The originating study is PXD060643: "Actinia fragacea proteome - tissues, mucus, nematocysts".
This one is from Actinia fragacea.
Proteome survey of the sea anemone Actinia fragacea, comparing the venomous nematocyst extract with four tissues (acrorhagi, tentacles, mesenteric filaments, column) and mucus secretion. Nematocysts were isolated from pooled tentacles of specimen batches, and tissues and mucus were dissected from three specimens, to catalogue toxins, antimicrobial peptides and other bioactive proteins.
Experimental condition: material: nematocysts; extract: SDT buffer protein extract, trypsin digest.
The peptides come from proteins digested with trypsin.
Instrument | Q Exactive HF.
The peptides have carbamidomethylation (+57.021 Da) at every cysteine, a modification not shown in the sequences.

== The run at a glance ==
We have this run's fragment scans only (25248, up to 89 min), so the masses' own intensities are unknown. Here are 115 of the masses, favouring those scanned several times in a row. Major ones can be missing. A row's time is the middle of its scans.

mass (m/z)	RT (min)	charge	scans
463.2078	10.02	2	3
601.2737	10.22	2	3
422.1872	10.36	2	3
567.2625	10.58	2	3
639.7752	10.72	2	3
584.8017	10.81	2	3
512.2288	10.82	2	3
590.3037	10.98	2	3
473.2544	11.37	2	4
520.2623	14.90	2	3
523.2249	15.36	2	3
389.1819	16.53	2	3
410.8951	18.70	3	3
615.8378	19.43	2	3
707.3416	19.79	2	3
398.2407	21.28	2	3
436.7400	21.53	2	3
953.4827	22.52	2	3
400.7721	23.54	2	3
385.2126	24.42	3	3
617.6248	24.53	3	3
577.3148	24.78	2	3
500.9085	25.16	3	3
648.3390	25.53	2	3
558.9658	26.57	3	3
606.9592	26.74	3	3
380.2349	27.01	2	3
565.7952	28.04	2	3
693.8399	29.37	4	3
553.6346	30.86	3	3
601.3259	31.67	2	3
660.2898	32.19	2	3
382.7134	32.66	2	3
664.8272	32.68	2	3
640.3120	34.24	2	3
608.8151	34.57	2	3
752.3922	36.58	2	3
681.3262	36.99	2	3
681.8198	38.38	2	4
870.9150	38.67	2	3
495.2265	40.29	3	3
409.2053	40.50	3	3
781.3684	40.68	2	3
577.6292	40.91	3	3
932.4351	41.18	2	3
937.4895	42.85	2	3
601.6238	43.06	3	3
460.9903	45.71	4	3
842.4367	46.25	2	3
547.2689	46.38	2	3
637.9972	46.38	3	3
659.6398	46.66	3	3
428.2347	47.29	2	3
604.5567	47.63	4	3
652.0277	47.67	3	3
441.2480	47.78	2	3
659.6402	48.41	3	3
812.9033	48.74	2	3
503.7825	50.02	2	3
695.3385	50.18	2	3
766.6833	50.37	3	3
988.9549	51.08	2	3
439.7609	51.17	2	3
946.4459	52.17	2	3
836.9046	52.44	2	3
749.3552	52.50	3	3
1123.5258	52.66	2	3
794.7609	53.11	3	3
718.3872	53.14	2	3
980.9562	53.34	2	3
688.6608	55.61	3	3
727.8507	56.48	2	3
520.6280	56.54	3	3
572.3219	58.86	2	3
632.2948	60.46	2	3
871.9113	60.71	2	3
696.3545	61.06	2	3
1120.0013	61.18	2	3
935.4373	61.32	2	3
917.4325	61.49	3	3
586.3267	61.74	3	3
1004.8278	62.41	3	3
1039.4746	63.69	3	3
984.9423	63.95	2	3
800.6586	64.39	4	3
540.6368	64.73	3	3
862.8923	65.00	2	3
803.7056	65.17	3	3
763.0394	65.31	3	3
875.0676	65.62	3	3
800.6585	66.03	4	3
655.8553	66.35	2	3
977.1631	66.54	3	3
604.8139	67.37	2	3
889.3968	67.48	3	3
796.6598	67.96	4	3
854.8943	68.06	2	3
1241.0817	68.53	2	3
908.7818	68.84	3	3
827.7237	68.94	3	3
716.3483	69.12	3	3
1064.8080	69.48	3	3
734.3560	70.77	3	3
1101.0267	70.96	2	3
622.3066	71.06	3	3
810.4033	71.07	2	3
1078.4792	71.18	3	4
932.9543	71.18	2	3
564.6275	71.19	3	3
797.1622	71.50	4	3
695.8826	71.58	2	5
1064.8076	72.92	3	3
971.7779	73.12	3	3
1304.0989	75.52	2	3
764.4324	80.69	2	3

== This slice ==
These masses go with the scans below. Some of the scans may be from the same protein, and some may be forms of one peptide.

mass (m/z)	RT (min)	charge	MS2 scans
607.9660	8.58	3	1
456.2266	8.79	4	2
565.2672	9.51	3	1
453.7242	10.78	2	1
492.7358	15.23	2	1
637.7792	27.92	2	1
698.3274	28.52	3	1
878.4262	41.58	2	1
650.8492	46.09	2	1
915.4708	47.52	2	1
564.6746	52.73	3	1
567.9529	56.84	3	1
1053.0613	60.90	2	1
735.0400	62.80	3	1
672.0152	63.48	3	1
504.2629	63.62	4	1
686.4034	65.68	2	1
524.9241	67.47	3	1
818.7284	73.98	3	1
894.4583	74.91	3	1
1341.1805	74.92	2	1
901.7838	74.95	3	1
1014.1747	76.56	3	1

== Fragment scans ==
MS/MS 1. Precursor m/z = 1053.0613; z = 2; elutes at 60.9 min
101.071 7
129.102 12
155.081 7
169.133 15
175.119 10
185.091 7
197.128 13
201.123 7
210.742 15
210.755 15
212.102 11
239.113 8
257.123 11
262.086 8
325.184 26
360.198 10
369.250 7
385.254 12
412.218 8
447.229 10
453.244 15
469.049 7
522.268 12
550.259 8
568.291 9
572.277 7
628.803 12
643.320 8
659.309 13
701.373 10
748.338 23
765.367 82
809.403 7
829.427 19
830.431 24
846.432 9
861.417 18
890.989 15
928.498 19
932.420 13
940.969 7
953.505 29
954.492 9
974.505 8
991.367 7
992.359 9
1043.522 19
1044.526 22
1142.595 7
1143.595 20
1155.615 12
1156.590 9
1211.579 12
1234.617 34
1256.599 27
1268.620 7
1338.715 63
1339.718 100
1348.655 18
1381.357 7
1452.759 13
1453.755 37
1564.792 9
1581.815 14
Best hit: ISPVQQNPVVDVGAGMQPLR
Confidence in the match: very high, 99%
Annotation: 101.071 imm(Q); 175.119 y1+; 201.123 b2+; 385.254 y3+; 522.268 y10++; 701.373 y6+; 829.427 y8+; 928.498 y9+; 1043.522 y10+; 1044.526 y10+ M+1; 1142.595 y11+; 1338.715 y13+; 1339.718 y13+ M+1; 1452.759 y14+

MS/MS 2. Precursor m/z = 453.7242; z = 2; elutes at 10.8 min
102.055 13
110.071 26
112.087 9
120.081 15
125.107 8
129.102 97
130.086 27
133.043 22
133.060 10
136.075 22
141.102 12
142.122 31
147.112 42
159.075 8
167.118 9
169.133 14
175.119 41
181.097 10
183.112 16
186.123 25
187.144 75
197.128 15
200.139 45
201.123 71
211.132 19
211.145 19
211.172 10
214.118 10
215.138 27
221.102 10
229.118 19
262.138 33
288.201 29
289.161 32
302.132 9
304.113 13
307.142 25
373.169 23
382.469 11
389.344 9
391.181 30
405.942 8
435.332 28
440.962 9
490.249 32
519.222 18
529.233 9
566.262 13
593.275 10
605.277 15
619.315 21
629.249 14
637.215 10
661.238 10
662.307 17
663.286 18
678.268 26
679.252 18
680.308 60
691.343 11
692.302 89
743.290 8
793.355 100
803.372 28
Best hit: ITSDVEDK
Confidence in the match: very high, 99%
Annotation: 102.055 imm(E); 129.102 y1-H2O+; 130.086 y1-NH3+; 147.112 y1+; 187.144 a2+; 197.128 b2-H2O+; 215.138 b2+; 262.138 y2+; 302.132 internal-SDV; 304.113 internal-TSD; 373.169 y3-H2O+; 391.181 y3+; 490.249 y4+; 605.277 y5+; 692.302 y6+; 793.355 y7+

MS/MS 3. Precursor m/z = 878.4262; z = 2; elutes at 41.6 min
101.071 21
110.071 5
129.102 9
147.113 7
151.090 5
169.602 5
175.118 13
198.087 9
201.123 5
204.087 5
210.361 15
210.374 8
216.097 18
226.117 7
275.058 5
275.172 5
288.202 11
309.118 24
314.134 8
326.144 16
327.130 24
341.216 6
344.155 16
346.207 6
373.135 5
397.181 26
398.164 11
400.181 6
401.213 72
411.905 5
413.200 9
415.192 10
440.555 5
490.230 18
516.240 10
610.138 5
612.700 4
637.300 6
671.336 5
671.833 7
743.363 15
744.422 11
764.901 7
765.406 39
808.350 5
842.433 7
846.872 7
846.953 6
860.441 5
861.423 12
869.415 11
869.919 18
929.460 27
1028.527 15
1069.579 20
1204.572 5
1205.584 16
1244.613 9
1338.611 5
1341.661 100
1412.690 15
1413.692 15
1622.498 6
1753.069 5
Best hit: QSQAPSEVSVNLDPER
Confidence in the match: very high, 99%
Annotation: 101.071 a1+; 175.118 y1+; 198.087 b2-H2O+; 216.097 b2+; 314.134 internal-PSE; 326.144 b3-H2O+; 327.130 b3-NH3+; 344.155 b3+; 397.181 b4-H2O+; 398.164 b4-NH3+; 401.213 y3+; 413.200 internal-PSEV; 415.192 b4+; 516.240 y4+; 671.336 y12++; 671.833 y12++ M+1; 743.363 y6+; 842.433 y7+; 869.415 parent-H2O++; 869.919 parent-NH3++; 929.460 y8+; 1028.527 y9+; 1244.613 y11+; 1338.611 b13-NH3+; 1341.661 y12+; 1412.690 y13+; 1413.692 y13+ M+1

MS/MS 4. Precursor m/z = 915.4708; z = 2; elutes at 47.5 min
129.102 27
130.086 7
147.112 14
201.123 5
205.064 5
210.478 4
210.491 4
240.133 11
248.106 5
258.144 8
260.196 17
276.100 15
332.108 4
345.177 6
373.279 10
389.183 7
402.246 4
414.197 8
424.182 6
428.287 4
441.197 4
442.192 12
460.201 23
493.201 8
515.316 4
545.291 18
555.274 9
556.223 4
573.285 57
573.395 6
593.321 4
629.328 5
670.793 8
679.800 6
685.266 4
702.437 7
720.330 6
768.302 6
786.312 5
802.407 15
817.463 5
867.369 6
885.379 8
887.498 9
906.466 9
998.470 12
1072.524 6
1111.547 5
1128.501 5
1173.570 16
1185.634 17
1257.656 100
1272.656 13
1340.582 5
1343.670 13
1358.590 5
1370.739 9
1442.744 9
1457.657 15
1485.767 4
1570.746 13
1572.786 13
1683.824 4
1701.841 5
Best hit: KESDIPEDVDETVIIK
Confidence in the match: very high, 99%
Annotation: 129.102 y1-H2O+; 130.086 y1-NH3+; 147.112 y1+; 201.123 internal-TV; 240.133 b2-H2O+; 258.144 b2+; 260.196 y2+; 332.108 internal-ESD; 345.177 b3+; 373.279 y3+; 441.197 internal-PEDV; 442.192 b4-H2O+; 460.201 b4+; 545.291 a5+; 555.274 b5-H2O+; 556.223 internal-PEDVD; 573.285 b5+; 573.395 y5+; 629.328 y11++; 670.793 b12-H2O++; 679.800 b12++; 685.266 internal-PEDVDE; 702.437 y6+; 720.330 b13-H2O++; 817.463 y7+; 906.466 parent-H2O++; 1128.501 b10+; 1257.656 y11+; 1340.582 b12-H2O+; 1358.590 b12+; 1370.739 y12+; 1457.657 b13+; 1485.767 y13+; 1570.746 b14+; 1572.786 y14+; 1683.824 b15+; 1701.841 y15+

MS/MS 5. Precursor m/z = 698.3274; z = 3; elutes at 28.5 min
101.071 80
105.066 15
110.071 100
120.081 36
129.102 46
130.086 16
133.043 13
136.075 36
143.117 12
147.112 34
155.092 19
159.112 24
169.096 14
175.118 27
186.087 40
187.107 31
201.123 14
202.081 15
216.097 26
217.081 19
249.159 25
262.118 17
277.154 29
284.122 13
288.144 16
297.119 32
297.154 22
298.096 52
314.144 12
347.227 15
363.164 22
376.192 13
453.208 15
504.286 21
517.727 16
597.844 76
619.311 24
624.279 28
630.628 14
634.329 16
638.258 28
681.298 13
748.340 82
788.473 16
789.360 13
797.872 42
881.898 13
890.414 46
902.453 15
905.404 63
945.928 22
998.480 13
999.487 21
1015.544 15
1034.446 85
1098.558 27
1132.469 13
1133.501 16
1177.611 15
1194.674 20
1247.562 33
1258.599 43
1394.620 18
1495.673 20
Best hit: no peptide assigned

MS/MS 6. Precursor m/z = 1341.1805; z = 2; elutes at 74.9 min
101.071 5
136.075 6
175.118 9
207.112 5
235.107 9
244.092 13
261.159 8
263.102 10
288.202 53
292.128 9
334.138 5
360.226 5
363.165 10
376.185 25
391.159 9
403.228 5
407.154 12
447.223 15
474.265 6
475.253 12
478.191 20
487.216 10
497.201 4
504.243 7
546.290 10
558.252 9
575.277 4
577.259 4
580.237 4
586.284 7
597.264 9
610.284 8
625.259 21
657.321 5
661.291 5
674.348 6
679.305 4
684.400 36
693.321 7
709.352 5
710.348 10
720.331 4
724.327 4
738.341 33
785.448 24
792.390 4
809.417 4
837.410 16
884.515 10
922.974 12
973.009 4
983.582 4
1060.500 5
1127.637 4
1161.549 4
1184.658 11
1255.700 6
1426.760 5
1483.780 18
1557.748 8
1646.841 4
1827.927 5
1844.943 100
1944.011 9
Best hit: AYQDFLVPTYGGNAGGSVVTPIADIR
Confidence in the match: very high, 99%
Annotation: 101.071 imm(Q); 136.075 imm(Y); 175.118 y1+; 207.112 a2+; 235.107 b2+; 244.092 internal-QD; 261.159 internal-FL; 263.102 internal-DF; 288.202 y2+; 292.128 internal-YQ; 360.226 internal-FLV; 363.165 b3+; 376.185 internal-DFL; 391.159 internal-QDF; 403.228 y3+; 407.154 internal-YQD; 474.265 y4+; 475.253 internal-DFLV; 478.191 b4+; 504.243 internal-QDFL; 597.264 a5+; 625.259 b5+; 684.400 y6+; 710.348 a6+; 720.331 b6-H2O+; 738.341 b6+; 785.448 y7+; 809.417 a7+; 837.410 b7+; 884.515 y8+; 922.974 y19++; 983.582 y9+; 1127.637 y11+; 1184.658 y12+; 1255.700 y13+; 1426.760 y15+; 1483.780 y16+; 1646.841 y17+; 1827.927 y19-NH3+; 1844.943 y19+; 1944.011 y20+

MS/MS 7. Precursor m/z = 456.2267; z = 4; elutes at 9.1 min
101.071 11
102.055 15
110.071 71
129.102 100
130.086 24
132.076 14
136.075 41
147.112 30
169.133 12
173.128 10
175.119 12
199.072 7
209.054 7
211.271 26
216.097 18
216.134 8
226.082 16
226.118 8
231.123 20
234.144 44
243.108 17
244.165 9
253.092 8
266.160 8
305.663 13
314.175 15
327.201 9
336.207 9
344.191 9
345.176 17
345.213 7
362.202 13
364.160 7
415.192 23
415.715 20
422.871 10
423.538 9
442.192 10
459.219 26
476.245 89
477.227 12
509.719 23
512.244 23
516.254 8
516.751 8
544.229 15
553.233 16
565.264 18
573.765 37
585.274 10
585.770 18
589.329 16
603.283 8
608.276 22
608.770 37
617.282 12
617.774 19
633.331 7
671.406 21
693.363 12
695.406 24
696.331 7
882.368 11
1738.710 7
Best hit: KHDVNVHSNDSINQSK
Confidence in the match: very high, 99%
Annotation: 101.071 imm(Q); 110.071 imm(H); 129.102 y1-H2O+; 130.086 y1-NH3+; 147.112 y1+; 216.097 internal-QS; 216.134 y2-H2O+; 234.144 y2+; 243.108 internal-NQ; 253.092 internal-HD; 266.160 b2+; 344.191 y3-H2O+; 345.176 y3-NH3+; 362.202 y3+; 364.160 b3-NH3+; 415.715 b7++; 459.219 y4-NH3+; 476.245 y4+; 516.254 b9++; 565.264 y10++; 573.765 b10++; 589.329 y5+; 608.276 b11-H2O++; 608.770 b11-NH3++; 617.282 b11++; 693.363 b6+

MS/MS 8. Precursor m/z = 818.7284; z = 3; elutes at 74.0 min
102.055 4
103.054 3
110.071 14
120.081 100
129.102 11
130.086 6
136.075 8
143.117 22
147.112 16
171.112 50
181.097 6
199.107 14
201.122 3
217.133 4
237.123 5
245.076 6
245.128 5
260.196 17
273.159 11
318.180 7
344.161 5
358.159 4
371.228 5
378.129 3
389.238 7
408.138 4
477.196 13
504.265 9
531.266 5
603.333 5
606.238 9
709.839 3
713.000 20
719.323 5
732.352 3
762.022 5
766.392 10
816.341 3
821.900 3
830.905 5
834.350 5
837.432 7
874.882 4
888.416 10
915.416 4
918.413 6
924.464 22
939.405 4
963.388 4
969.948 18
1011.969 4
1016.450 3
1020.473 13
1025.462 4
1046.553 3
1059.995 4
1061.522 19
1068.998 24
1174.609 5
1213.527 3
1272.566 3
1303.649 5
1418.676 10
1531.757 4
Best hit: VAFPTYDEIDELHSAYVDELK
Confidence in the match: very high, 99%
Annotation: 102.055 imm(E); 110.071 imm(H); 120.081 imm(F); 129.102 y1-H2O+; 130.086 y1-NH3+; 136.075 imm(Y); 143.117 a2+; 147.112 y1+; 171.112 b2+; 181.097 internal-PT-H2O; 199.107 internal-PT; 217.133 internal-FP-CO; 245.076 internal-DE; 245.128 internal-FP; 260.196 y2+; 318.180 b3+; 358.159 internal-DEI; 371.228 y3-H2O+; 389.238 y3+; 408.138 internal-YDE; 477.196 internal-PTYD; 504.265 y4+; 531.266 y9++; 603.333 y5+; 606.238 internal-PTYDE; 709.839 y12++; 713.000 y18+++; 719.323 internal-PTYDEI; 762.022 y19+++; 766.392 y6+; 821.900 y14-H2O++; 830.905 y14++; 837.432 y7+; 888.416 y15++; 924.464 y8+; 969.948 y16++; 1011.969 y17-NH3++; 1020.473 y17++; 1059.995 y18-H2O++; 1061.522 y9+; 1068.998 y18++; 1174.609 y10+; 1303.649 y11+; 1418.676 y12+; 1531.757 y13+

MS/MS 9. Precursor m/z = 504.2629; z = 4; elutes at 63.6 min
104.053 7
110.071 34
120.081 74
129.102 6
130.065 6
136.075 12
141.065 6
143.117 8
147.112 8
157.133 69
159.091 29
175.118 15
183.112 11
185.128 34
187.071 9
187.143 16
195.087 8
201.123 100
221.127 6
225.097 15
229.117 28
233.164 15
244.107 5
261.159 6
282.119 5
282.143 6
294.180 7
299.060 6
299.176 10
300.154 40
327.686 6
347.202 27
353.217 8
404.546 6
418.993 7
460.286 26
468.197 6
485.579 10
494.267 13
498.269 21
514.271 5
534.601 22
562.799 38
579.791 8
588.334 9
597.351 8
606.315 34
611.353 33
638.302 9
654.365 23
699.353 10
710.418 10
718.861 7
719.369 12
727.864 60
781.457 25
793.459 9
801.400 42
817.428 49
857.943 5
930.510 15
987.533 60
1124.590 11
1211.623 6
Best hit: LADLFGWSHGIYGHITAR
Confidence in the match: very high, 99%
Annotation: 110.071 imm(H); 120.081 imm(F); 136.075 imm(Y); 157.133 a2+; 159.091 imm(W); 175.118 y1+; 185.128 b2+; 187.071 internal-AD; 195.087 internal-HG; 201.123 internal-DL-CO; 225.097 internal-SH; 229.117 internal-DL; 233.164 internal-LF-CO; 244.107 internal-GW; 261.159 internal-LF; 282.119 internal-SHG; 282.143 b3-H2O+; 299.176 y5++; 300.154 b3+; 327.686 y6++; 347.202 y3+; 404.546 y11+++; 460.286 y4+; 468.197 internal-GWSH; 485.579 y13+++; 494.267 y9++; 534.601 y14+++; 562.799 y10++; 606.315 y11++; 654.365 y6+; 699.353 y12++; 718.861 y13-H2O++; 727.864 y13++; 801.400 y14++; 817.428 y7+; 857.943 y15++; 930.510 y8+; 987.533 y9+; 1124.590 y10+; 1211.623 y11+

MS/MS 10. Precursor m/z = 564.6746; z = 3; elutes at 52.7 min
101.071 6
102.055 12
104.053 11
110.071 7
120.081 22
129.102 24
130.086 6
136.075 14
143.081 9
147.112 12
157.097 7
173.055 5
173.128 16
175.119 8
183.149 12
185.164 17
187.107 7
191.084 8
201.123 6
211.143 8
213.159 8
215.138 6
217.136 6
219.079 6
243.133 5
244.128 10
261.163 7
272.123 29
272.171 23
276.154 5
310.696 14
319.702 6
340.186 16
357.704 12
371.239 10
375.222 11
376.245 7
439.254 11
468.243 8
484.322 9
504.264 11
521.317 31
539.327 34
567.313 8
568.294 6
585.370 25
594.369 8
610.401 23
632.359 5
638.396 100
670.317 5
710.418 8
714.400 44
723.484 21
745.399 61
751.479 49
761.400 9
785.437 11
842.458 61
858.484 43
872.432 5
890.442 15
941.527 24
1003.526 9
Best hit: RAPITVIVGAPIEVEK
Confidence in the match: very high, 99%
Annotation: 102.055 imm(E); 129.102 y1-H2O+; 130.086 y1-NH3+; 147.112 y1+; 157.097 internal-VG; 173.128 internal-TV-CO; 183.149 internal-PI-CO; 185.164 internal-VI-CO; 201.123 internal-TV; 211.143 internal-PI; 213.159 internal-VI; 215.138 internal-IT; 243.133 internal-IE; 261.163 b5-H2O++; 276.154 y2+; 310.696 b6-H2O++; 319.702 b6++; 340.186 internal-PIE; 357.704 y6++; 375.222 y3+; 376.245 b7++; 439.254 internal-PIEV; 504.264 y4+; 521.317 b5-H2O+; 539.327 b5+; 568.294 internal-PIEVE; 610.401 a6+; 638.396 b6+; 714.400 y6+; 723.484 a7+; 751.479 b7+; 785.437 y7+; 842.458 y8+; 941.527 y9+

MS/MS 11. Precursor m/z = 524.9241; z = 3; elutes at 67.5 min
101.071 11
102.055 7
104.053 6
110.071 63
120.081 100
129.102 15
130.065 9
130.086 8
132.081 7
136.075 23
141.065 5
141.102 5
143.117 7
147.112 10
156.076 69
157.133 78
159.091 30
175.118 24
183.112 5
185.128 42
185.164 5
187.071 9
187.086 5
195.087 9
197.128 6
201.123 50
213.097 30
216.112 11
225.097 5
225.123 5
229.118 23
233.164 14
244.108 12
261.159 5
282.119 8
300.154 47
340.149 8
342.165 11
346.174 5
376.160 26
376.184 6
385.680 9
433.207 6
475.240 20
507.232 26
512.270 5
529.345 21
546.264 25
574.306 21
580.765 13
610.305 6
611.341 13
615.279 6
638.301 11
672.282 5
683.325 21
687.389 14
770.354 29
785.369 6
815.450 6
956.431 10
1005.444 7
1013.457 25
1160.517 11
Compared with scan 9, the neutral mass is about 441.27 Da lighter. Shared peaks include scan 9's b2+ and b3+. Shifted by that mass, divided by the ion's charge: that scan's y6+ to 213.097 (y2+ here), y7+ to 376.160 (y3+ here), y9+ to 546.264 (y5+ here), y10+ to 683.325 (y6+ here), y10++ to 342.165 (y6++ here).
Best hit: LADLFGWSHGIYGH
Confidence in the match: very high, 99%
Annotation: 110.071 imm(H); 120.081 imm(F); 136.075 imm(Y); 156.076 y1+; 157.133 a2+; 159.091 imm(W); 185.128 b2+; 187.071 internal-AD; 195.087 y2-H2O+; 201.123 internal-DL-CO; 213.097 y2+; 216.112 internal-GW-CO; 225.097 internal-SH; 229.118 internal-DL; 233.164 internal-LF-CO; 244.108 internal-GW; 261.159 internal-LF; 282.119 internal-SHG; 300.154 b3+; 342.165 y6++; 376.160 y3+; 376.184 internal-DLF; 385.680 y7++; 433.207 internal-DLFG; 507.232 y9++; 546.264 y5+; 580.765 y10++; 683.325 y6+; 770.354 y7+; 956.431 y8+; 1013.457 y9+; 1160.517 y10+

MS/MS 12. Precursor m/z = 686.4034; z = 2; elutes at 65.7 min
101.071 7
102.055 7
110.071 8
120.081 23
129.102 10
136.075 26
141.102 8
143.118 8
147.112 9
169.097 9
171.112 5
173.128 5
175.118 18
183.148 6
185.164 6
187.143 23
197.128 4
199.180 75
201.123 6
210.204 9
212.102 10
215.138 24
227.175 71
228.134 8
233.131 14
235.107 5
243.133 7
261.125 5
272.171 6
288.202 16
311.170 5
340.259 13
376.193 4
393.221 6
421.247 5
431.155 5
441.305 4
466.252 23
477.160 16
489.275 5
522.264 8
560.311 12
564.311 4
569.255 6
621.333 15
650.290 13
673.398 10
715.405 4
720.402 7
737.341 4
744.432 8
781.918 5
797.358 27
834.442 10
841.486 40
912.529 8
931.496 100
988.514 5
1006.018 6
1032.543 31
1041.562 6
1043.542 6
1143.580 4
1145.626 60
Best hit: IILTPNVVEFAR
Confidence in the match: very high, 99%
Annotation: 102.055 imm(E); 120.081 imm(F); 175.118 y1+; 187.143 internal-LT-CO; 197.128 internal-LT-H2O; 199.180 a2+; 212.102 internal-PN; 215.138 internal-LT; 227.175 b2+; 311.170 internal-PNV; 340.259 b3+; 376.193 y3-NH3+; 393.221 y3+; 441.305 b4+; 466.252 y8++; 522.264 y4+; 564.311 y10-H2O++; 621.333 y5+; 720.402 y6+; 834.442 y7+; 931.496 y8+; 1032.543 y9+; 1145.626 y10+

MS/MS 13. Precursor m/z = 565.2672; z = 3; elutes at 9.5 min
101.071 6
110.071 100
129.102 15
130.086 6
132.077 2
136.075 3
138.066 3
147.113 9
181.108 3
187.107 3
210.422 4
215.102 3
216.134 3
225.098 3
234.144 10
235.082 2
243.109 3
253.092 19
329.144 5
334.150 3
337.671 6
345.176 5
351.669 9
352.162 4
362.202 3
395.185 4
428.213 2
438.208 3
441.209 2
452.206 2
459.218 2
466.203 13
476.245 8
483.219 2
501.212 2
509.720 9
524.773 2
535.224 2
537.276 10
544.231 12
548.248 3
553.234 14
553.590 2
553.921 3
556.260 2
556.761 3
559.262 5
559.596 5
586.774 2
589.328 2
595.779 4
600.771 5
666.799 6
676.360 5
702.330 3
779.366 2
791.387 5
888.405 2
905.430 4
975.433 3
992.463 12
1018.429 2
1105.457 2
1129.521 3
Against scan 7, this peptide measures about 128.10 Da lighter. The peaks in common include that scan's y1+, y2+, y3+, y4+ and y5+. Shifted by that mass, divided by the ion's charge: that scan's b7++ to 351.669 (b6++ here), b9++ to 452.206 (b8++ here), b10++ to 509.720 (b9++ here), b11++ to 553.234 (b10++ here).
Best hit: HDVNVHSNDSINQSK
Confidence in the match: very high, 99%
Annotation: 101.071 imm(Q); 110.071 imm(H); 129.102 y1-H2O+; 130.086 y1-NH3+; 147.113 y1+; 187.107 internal-DV-CO; 215.102 internal-DV; 216.134 y2-H2O+; 225.098 a2+; 234.144 y2+; 235.082 b2-H2O+; 243.109 internal-NQ; 253.092 b2+; 329.144 internal-DVN; 334.150 b3-H2O+; 345.176 y3-NH3+; 351.669 b6++; 352.162 b3+; 362.202 y3+; 395.185 b7++; 428.213 internal-DVNV; 438.208 a4+; 452.206 b8++; 459.218 y4-NH3+; 466.203 b4+; 476.245 y4+; 509.720 b9++; 544.231 b10-H2O++; 548.248 b5-NH3+; 553.234 b10++; 556.260 y10-H2O++; 556.761 y10-H2O++ M+1; 559.262 parent-H2O+++; 559.596 parent-NH3+++; 589.328 y5+; 600.771 b11-H2O++; 666.799 b12++; 676.360 y6+; 702.330 b6+; 791.387 y7+; 888.405 y8-NH3+; 905.430 y8+; 975.433 y9-NH3+; 992.463 y9+; 1018.429 b9+; 1105.457 b10+; 1129.521 y10+

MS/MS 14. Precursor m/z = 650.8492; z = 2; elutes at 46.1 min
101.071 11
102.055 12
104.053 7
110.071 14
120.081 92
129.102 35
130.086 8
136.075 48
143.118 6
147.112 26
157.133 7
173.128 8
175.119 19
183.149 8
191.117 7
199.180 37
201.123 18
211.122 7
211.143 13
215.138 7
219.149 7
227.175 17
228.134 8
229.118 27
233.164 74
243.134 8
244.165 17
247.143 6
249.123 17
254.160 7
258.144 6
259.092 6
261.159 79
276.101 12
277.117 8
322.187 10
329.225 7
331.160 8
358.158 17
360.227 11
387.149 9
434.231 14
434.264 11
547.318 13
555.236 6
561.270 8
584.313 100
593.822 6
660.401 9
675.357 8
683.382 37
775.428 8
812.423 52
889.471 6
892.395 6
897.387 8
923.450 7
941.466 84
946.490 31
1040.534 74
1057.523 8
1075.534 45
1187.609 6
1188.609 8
Best hit: LFVEEVPRPQS
Confidence in the match: very high, 99%
Annotation: 101.071 imm(Q); 102.055 imm(E); 120.081 imm(F); 201.123 internal-VE-CO; 219.149 internal-FV-CO; 229.118 internal-VE; 233.164 a2+; 247.143 internal-FV; 254.160 internal-PR; 259.092 internal-EE; 261.159 b2+; 331.160 y3+; 358.158 internal-VEE; 360.227 b3+; 584.313 y5+; 683.382 y6+; 812.423 y7+; 923.450 y8-H2O+; 941.466 y8+; 1040.534 y9+; 1187.609 y10+; 1188.609 y10+ M+1

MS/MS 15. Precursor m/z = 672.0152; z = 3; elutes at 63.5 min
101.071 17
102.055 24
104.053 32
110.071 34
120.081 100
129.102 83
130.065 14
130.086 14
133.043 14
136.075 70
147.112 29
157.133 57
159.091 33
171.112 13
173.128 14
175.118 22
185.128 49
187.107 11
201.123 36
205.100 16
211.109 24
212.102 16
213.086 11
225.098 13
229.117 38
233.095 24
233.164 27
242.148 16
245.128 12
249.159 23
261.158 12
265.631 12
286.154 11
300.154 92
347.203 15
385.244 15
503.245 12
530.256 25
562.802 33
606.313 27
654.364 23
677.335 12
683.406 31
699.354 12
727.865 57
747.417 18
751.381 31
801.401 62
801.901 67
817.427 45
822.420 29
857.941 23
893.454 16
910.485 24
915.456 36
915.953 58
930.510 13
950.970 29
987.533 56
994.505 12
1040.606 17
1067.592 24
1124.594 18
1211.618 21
Same neutral mass as scan 9, in a different charge state and at about the same time. Recurring here: that scan's y10+, y10++, y11+, y11++, y12++, y13++, y14++ and y15++.
Best hit: LADLFGWSHGIYGHITAR
Confidence in the match: very high, 99%
Annotation: 110.071 imm(H); 120.081 imm(F); 136.075 imm(Y); 157.133 a2+; 159.091 imm(W); 171.112 internal-GI; 175.118 y1+; 185.128 b2+; 201.123 internal-DL-CO; 225.098 internal-SH; 229.117 internal-DL; 233.164 internal-LF-CO; 261.158 internal-LF; 300.154 b3+; 347.203 y3+; 562.802 y10++; 606.313 y11++; 654.364 y6+; 699.354 y12++; 727.865 y13++; 801.401 y14++; 801.901 y14++ M+1; 817.427 y7+; 857.941 y15++; 915.456 y16++; 915.953 y16++ M+1; 930.510 y8+; 950.970 y17++; 987.533 y9+; 1124.594 y10+; 1211.618 y11+

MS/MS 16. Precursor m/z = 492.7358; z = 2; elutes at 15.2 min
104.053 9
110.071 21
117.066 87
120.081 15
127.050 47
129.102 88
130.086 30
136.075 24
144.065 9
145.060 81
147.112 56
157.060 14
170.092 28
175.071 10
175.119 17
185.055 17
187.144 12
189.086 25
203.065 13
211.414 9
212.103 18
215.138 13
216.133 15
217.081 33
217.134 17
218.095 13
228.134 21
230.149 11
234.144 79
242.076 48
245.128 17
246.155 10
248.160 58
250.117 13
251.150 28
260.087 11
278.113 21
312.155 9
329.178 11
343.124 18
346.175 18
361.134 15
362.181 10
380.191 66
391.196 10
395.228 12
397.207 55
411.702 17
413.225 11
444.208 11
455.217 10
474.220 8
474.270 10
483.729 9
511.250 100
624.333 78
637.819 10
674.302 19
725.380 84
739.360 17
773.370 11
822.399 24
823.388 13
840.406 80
Best hit: GSDTLNYSK
Confidence in the match: very high, 99%
Annotation: 117.066 a2+; 127.050 b2-H2O+; 129.102 y1-H2O+; 130.086 y1-NH3+; 136.075 imm(Y); 145.060 b2+; 147.112 y1+; 175.071 internal-SD-CO; 185.055 internal-SD-H2O; 187.144 internal-TL-CO; 189.086 internal-DT-CO; 203.065 internal-SD; 215.138 internal-TL; 216.133 y2-H2O+; 217.081 internal-DT; 228.134 internal-LN; 234.144 y2+; 242.076 b3-H2O+; 250.117 internal-NY-CO; 260.087 b3+; 278.113 internal-NY; 329.178 internal-TLN; 343.124 b4-H2O+; 361.134 b4+; 391.196 internal-LNY; 397.207 y3+; 411.702 y7-H2O++; 444.208 internal-DTLN; 455.217 y8-H2O++; 474.220 b5+; 483.729 parent-H2O++; 511.250 y4+; 624.333 y5+; 725.380 y6+; 822.399 y7-H2O+; 823.388 y7-NH3+; 840.406 y7+

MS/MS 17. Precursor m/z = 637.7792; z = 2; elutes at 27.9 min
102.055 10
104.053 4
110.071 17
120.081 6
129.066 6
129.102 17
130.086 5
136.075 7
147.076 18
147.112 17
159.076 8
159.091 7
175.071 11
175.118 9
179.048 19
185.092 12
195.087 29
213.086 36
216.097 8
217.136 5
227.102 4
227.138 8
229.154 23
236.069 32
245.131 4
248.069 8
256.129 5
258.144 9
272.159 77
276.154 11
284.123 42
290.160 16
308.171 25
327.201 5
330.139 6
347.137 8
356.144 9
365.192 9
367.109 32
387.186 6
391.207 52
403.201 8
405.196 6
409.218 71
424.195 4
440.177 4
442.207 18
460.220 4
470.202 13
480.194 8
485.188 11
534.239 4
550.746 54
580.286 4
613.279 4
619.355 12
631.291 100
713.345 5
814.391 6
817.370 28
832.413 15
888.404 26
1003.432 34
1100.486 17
Best hit: SSPDAWPEEEK
Confidence in the match: very high, 99%
Annotation: 102.055 imm(E); 129.102 y1-H2O+; 130.086 y1-NH3+; 147.076 a2+; 147.112 y1+; 159.091 imm(W); 175.071 b2+; 258.144 y2-H2O+; 276.154 y2+; 284.123 internal-PDA; 356.144 internal-PEE; 387.186 y3-H2O+; 405.196 y3+; 440.177 b5-H2O+; 470.202 internal-PDAW; 485.188 internal-PEEE; 534.239 y4+; 550.746 y9++; 613.279 y5-H2O+; 631.291 y5+; 817.370 y6+; 888.404 y7+; 1003.432 y8+; 1100.486 y9+

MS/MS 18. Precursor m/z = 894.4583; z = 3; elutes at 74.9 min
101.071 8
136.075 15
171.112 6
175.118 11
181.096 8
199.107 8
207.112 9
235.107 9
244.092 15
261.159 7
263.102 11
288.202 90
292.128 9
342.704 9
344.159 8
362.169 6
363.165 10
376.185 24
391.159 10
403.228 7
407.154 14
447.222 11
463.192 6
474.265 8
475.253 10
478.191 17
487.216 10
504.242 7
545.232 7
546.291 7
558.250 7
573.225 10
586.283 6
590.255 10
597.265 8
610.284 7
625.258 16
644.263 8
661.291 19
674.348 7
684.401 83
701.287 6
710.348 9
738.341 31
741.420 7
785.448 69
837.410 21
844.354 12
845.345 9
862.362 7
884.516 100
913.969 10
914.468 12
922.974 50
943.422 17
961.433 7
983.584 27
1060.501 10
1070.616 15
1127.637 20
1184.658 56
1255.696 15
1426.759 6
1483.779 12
The same neutral mass as scan 6, at another charge and at about the same time. Recurring here: that scan's y8+, y9+, y11+, y12+, y13+, y15+, y16+ and y19++.
Best hit: AYQDFLVPTYGGNAGGSVVTPIADIR
Confidence in the match: very high, 99%
Annotation: 101.071 imm(Q); 136.075 imm(Y); 171.112 internal-PT-CO; 175.118 y1+; 181.096 internal-PT-H2O; 199.107 internal-PT; 207.112 a2+; 235.107 b2+; 244.092 internal-QD; 261.159 internal-FL; 263.102 internal-DF; 288.202 y2+; 292.128 internal-YQ; 342.704 y6++; 344.159 internal-PTY-H2O; 362.169 internal-PTY; 363.165 b3+; 376.185 internal-DFL; 391.159 internal-QDF; 403.228 y3+; 407.154 internal-YQD; 474.265 y4+; 475.253 internal-DFLV; 478.191 b4+; 504.242 internal-QDFL; 590.255 internal-PTYGGN; 597.265 a5+; 625.258 b5+; 684.401 y6+; 710.348 a6+; 738.341 b6+; 785.448 y7+; 837.410 b7+; 884.516 y8+; 913.969 y19-H2O++; 914.468 y19-NH3++; 922.974 y19++; 983.584 y9+; 1070.616 y10+; 1127.637 y11+; 1184.658 y12+; 1255.696 y13+; 1426.759 y15+; 1483.779 y16+

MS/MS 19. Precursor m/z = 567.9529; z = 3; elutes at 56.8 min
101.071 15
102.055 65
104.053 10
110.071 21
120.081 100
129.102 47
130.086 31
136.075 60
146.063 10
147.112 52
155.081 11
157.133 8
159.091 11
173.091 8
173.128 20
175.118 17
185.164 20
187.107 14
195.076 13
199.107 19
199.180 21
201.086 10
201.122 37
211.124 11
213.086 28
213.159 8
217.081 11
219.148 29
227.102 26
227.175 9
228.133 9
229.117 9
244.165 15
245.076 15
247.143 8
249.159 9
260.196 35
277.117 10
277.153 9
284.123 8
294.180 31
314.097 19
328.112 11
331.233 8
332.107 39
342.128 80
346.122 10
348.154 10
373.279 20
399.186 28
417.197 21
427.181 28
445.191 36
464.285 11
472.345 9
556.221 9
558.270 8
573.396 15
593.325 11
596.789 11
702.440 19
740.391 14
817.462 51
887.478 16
Against scan 4, the neutral mass is about 128.09 Da lighter. Shared peaks include scan 4's y1+, y2+, y3+, y5+, y6+ and y7+. Moved by the same mass: that scan's b3+ to 217.081 (b2+ here), b4+ to 332.107 (b3+ here), b5+ to 445.191 (b4+ here).
Best hit: ESDIPEDVDETVIIK
Confidence in the match: very high, 99%
Annotation: 102.055 a1+; 129.102 y1-H2O+; 130.086 y1-NH3+; 147.112 y1+; 217.081 b2+; 260.196 y2+; 314.097 b3-H2O+; 328.112 internal-DET-H2O; 332.107 b3+; 342.128 internal-PED; 346.122 internal-DET; 373.279 y3+; 417.197 a4+; 427.181 b4-H2O+; 445.191 b4+; 472.345 y4+; 556.221 internal-PEDVD; 573.396 y5+; 702.440 y6+; 817.462 y7+

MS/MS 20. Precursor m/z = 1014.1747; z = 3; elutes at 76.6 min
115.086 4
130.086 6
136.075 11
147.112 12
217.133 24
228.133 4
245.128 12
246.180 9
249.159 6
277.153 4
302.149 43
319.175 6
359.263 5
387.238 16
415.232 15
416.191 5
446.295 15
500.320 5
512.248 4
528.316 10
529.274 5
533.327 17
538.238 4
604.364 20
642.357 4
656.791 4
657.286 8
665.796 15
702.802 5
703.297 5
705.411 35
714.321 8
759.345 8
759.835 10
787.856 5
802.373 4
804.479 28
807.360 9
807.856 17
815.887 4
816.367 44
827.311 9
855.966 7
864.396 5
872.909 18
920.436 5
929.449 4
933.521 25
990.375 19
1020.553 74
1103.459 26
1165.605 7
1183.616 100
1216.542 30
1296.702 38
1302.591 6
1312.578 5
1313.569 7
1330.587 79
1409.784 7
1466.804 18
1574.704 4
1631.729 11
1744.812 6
Best hit: TSNEEEHYLLNPFGLLYSEVTASSLVK
Confidence in the match: very high, 99%
Annotation: 130.086 y1-NH3+; 136.075 imm(Y); 147.112 y1+; 217.133 internal-PF-CO; 228.133 internal-LN; 245.128 internal-PF; 246.180 y2+; 249.159 internal-YL-CO; 277.153 internal-YL; 302.149 internal-PFG; 359.263 y3+; 415.232 internal-PFGL; 416.191 internal-NPFG; 446.295 y4+; 528.316 internal-PFGLL; 533.327 y5+; 604.364 y6+; 656.791 b11-H2O++; 657.286 b11-NH3++; 665.796 b11++; 705.411 y7+; 714.321 b12++; 787.856 b13++; 804.479 y8+; 807.360 b14-H2O++; 807.856 b14-NH3++; 816.367 b14++; 827.311 b7+; 855.966 y16++; 864.396 b15-NH3++; 872.909 b15++; 929.449 b16++; 933.521 y9+; 990.375 b8+; 1020.553 y10+; 1103.459 b9+; 1165.605 y11-H2O+; 1183.616 y11+; 1216.542 b10+; 1296.702 y12+; 1302.591 a11+; 1312.578 b11-H2O+; 1313.569 b11-NH3+; 1330.587 b11+; 1409.784 y13+; 1466.804 y14+; 1574.704 b13+; 1631.729 b14+; 1744.812 b15+

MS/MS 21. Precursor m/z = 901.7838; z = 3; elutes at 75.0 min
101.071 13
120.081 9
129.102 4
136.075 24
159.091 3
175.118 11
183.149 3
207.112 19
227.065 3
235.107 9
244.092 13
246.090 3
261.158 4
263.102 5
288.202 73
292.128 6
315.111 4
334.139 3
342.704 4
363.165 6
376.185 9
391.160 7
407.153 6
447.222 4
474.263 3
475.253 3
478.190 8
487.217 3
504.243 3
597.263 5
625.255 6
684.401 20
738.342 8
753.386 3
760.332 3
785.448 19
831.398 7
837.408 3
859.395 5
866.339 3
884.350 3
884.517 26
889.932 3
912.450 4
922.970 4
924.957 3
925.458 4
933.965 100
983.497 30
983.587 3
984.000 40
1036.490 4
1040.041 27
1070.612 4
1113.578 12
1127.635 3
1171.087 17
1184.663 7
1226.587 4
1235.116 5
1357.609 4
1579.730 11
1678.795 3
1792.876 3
Best hit: unassigned

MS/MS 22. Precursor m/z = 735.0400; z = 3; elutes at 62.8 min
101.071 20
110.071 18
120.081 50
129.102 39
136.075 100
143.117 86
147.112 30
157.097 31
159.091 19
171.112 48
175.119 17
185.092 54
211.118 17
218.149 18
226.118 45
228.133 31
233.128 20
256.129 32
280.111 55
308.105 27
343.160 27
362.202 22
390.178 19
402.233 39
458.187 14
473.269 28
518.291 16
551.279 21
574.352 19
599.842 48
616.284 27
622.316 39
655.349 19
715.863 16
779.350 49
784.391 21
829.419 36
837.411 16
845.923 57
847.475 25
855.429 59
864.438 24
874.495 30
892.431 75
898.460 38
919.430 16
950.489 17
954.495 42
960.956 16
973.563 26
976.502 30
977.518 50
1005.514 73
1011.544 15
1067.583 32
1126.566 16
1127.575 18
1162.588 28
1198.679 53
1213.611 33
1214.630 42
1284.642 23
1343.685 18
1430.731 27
Best hit: GIINDPYSEFLVAEHGSVQK
Confidence in the match: very high, 98%
Annotation: 101.071 imm(Q); 110.071 imm(H); 120.081 imm(F); 129.102 y1-H2O+; 136.075 imm(Y); 143.117 a2+; 147.112 y1+; 171.112 b2+; 518.291 y5+; 655.349 y6+; 715.863 y13++; 784.391 y7+; 837.411 y8-H2O+; 845.923 y15++; 855.429 y8+; 954.495 y9+; 1067.583 y10+; 1343.685 y12+; 1430.731 y13+
Further peaks fit a co-eluting peptide: SPASDLYIAFGEAK (2+), giving 185.092 b2+; 218.149 y2+; 256.129 b3+; 343.160 b4+; 458.187 b5+; 551.279 y5+; 622.316 y6+; 898.460 y8+; 1011.544 y9+; 1126.566 y10+; 1213.611 y11+; 1284.642 y12+

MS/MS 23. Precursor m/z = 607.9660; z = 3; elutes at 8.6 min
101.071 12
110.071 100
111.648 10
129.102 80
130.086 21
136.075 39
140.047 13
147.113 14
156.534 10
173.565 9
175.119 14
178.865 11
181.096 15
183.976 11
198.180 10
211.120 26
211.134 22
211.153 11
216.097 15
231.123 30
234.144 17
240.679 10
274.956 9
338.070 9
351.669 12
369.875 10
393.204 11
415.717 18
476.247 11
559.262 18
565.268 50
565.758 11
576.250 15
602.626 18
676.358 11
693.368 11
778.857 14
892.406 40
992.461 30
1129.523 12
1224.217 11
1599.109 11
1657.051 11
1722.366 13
The same neutral mass as scan 7, at another charge and at about the same time. Recurring here: that scan's b6+, b7++, y1+, y2+, y4+ and y10++.
Best hit: KHDVNVHSNDSINQSK
Confidence in the match: high, 90%
Annotation: 101.071 imm(Q); 110.071 imm(H); 129.102 y1-H2O+; 130.086 y1-NH3+; 147.113 y1+; 234.144 y2+; 415.717 b7++; 476.247 y4+; 565.268 y10++; 676.358 y6+; 693.368 b6+; 992.461 y9+; 1129.523 y10+

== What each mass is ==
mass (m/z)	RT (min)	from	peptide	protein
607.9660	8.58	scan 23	KHDVNVHSNDSINQSK	Alpha-adducin-like (A0A6P8HWJ8)
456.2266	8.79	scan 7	KHDVNVHSNDSINQSK	Alpha-adducin-like (A0A6P8HWJ8)
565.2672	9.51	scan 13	HDVNVHSNDSINQSK	Alpha-adducin-like (A0A6P8HWJ8)
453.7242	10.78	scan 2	ITSDVEDK	dihydrofolate reductase (A0A6P8HK35)
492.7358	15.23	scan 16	GSDTLNYSK	Alpha-adducin-like (A0A6P8HWJ8)
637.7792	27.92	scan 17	SSPDAWPEEEK	Alpha-adducin-like (A0A6P8HWJ8)
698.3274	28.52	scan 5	no label	-
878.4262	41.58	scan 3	QSQAPSEVSVNLDPER	Mitogen-activated protein kinase kinase kinase kinase (A0A6P8IFN4)
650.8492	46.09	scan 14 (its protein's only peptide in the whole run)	LFVEEVPRPQS	Collagen triple helix repeat-containing protein 1-like (A0A6P8J4W7) (rests on one peptide)
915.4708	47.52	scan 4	KESDIPEDVDETVIIK	Alpha-adducin-like (A0A6P8HWJ8)
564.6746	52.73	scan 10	RAPITVIVGAPIEVEK	Acyltransferase (A0A6P8IPD9)
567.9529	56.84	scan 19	ESDIPEDVDETVIIK	Alpha-adducin-like (A0A6P8HWJ8)
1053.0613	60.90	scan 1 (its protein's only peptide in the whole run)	ISPVQQNPVVDVGAGMQPLR	Protein DD3-3-like (A0A6P8HH88) (rests on one peptide)
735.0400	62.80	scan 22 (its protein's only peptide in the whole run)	GIINDPYSEFLVAEHGSVQK	Gamma-tubulin complex component (A0A6P8IMX4) (rests on one peptide)
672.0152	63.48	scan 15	LADLFGWSHGIYGHITAR	Alpha-adducin-like (A0A6P8HWJ8)
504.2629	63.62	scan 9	LADLFGWSHGIYGHITAR	Alpha-adducin-like (A0A6P8HWJ8)
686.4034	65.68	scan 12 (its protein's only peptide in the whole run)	IILTPNVVEFAR	ATP-dependent (S)-NAD(P)H-hydrate dehydratase (A0A6P8ISN3) (rests on one peptide)
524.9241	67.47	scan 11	LADLFGWSHGIYGH	Alpha-adducin-like (A0A6P8HWJ8)
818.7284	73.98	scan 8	VAFPTYDEIDELHSAYVDELK	Acyltransferase (A0A6P8IPD9)
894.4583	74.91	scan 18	AYQDFLVPTYGGNAGGSVVTPIADIR	Alpha-adducin-like (A0A6P8HWJ8)
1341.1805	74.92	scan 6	AYQDFLVPTYGGNAGGSVVTPIADIR	Alpha-adducin-like (A0A6P8HWJ8)
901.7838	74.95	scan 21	no label	-
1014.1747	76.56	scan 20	TSNEEEHYLLNPFGLLYSEVTASSLVK	Alpha-adducin-like (A0A6P8HWJ8)

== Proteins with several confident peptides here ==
- Scans 4, 6, 7, 9, 11, 13, 15, 16, 17, 18, 19, 20 and 23: 10 peptides of Alpha-adducin-like (LOC116296815, A0A6P8HWJ8, Actinia tenebrosa). These scans cover residues 79-113, 128-172, 321-336, 433-448 and 481-491 of its 629 residues.
- Scans 8 and 10: 2 peptides of Acyltransferase (LOC116303487, A0A6P8IPD9, Actinia tenebrosa). These scans cover residues 275-311 of its 334 residues.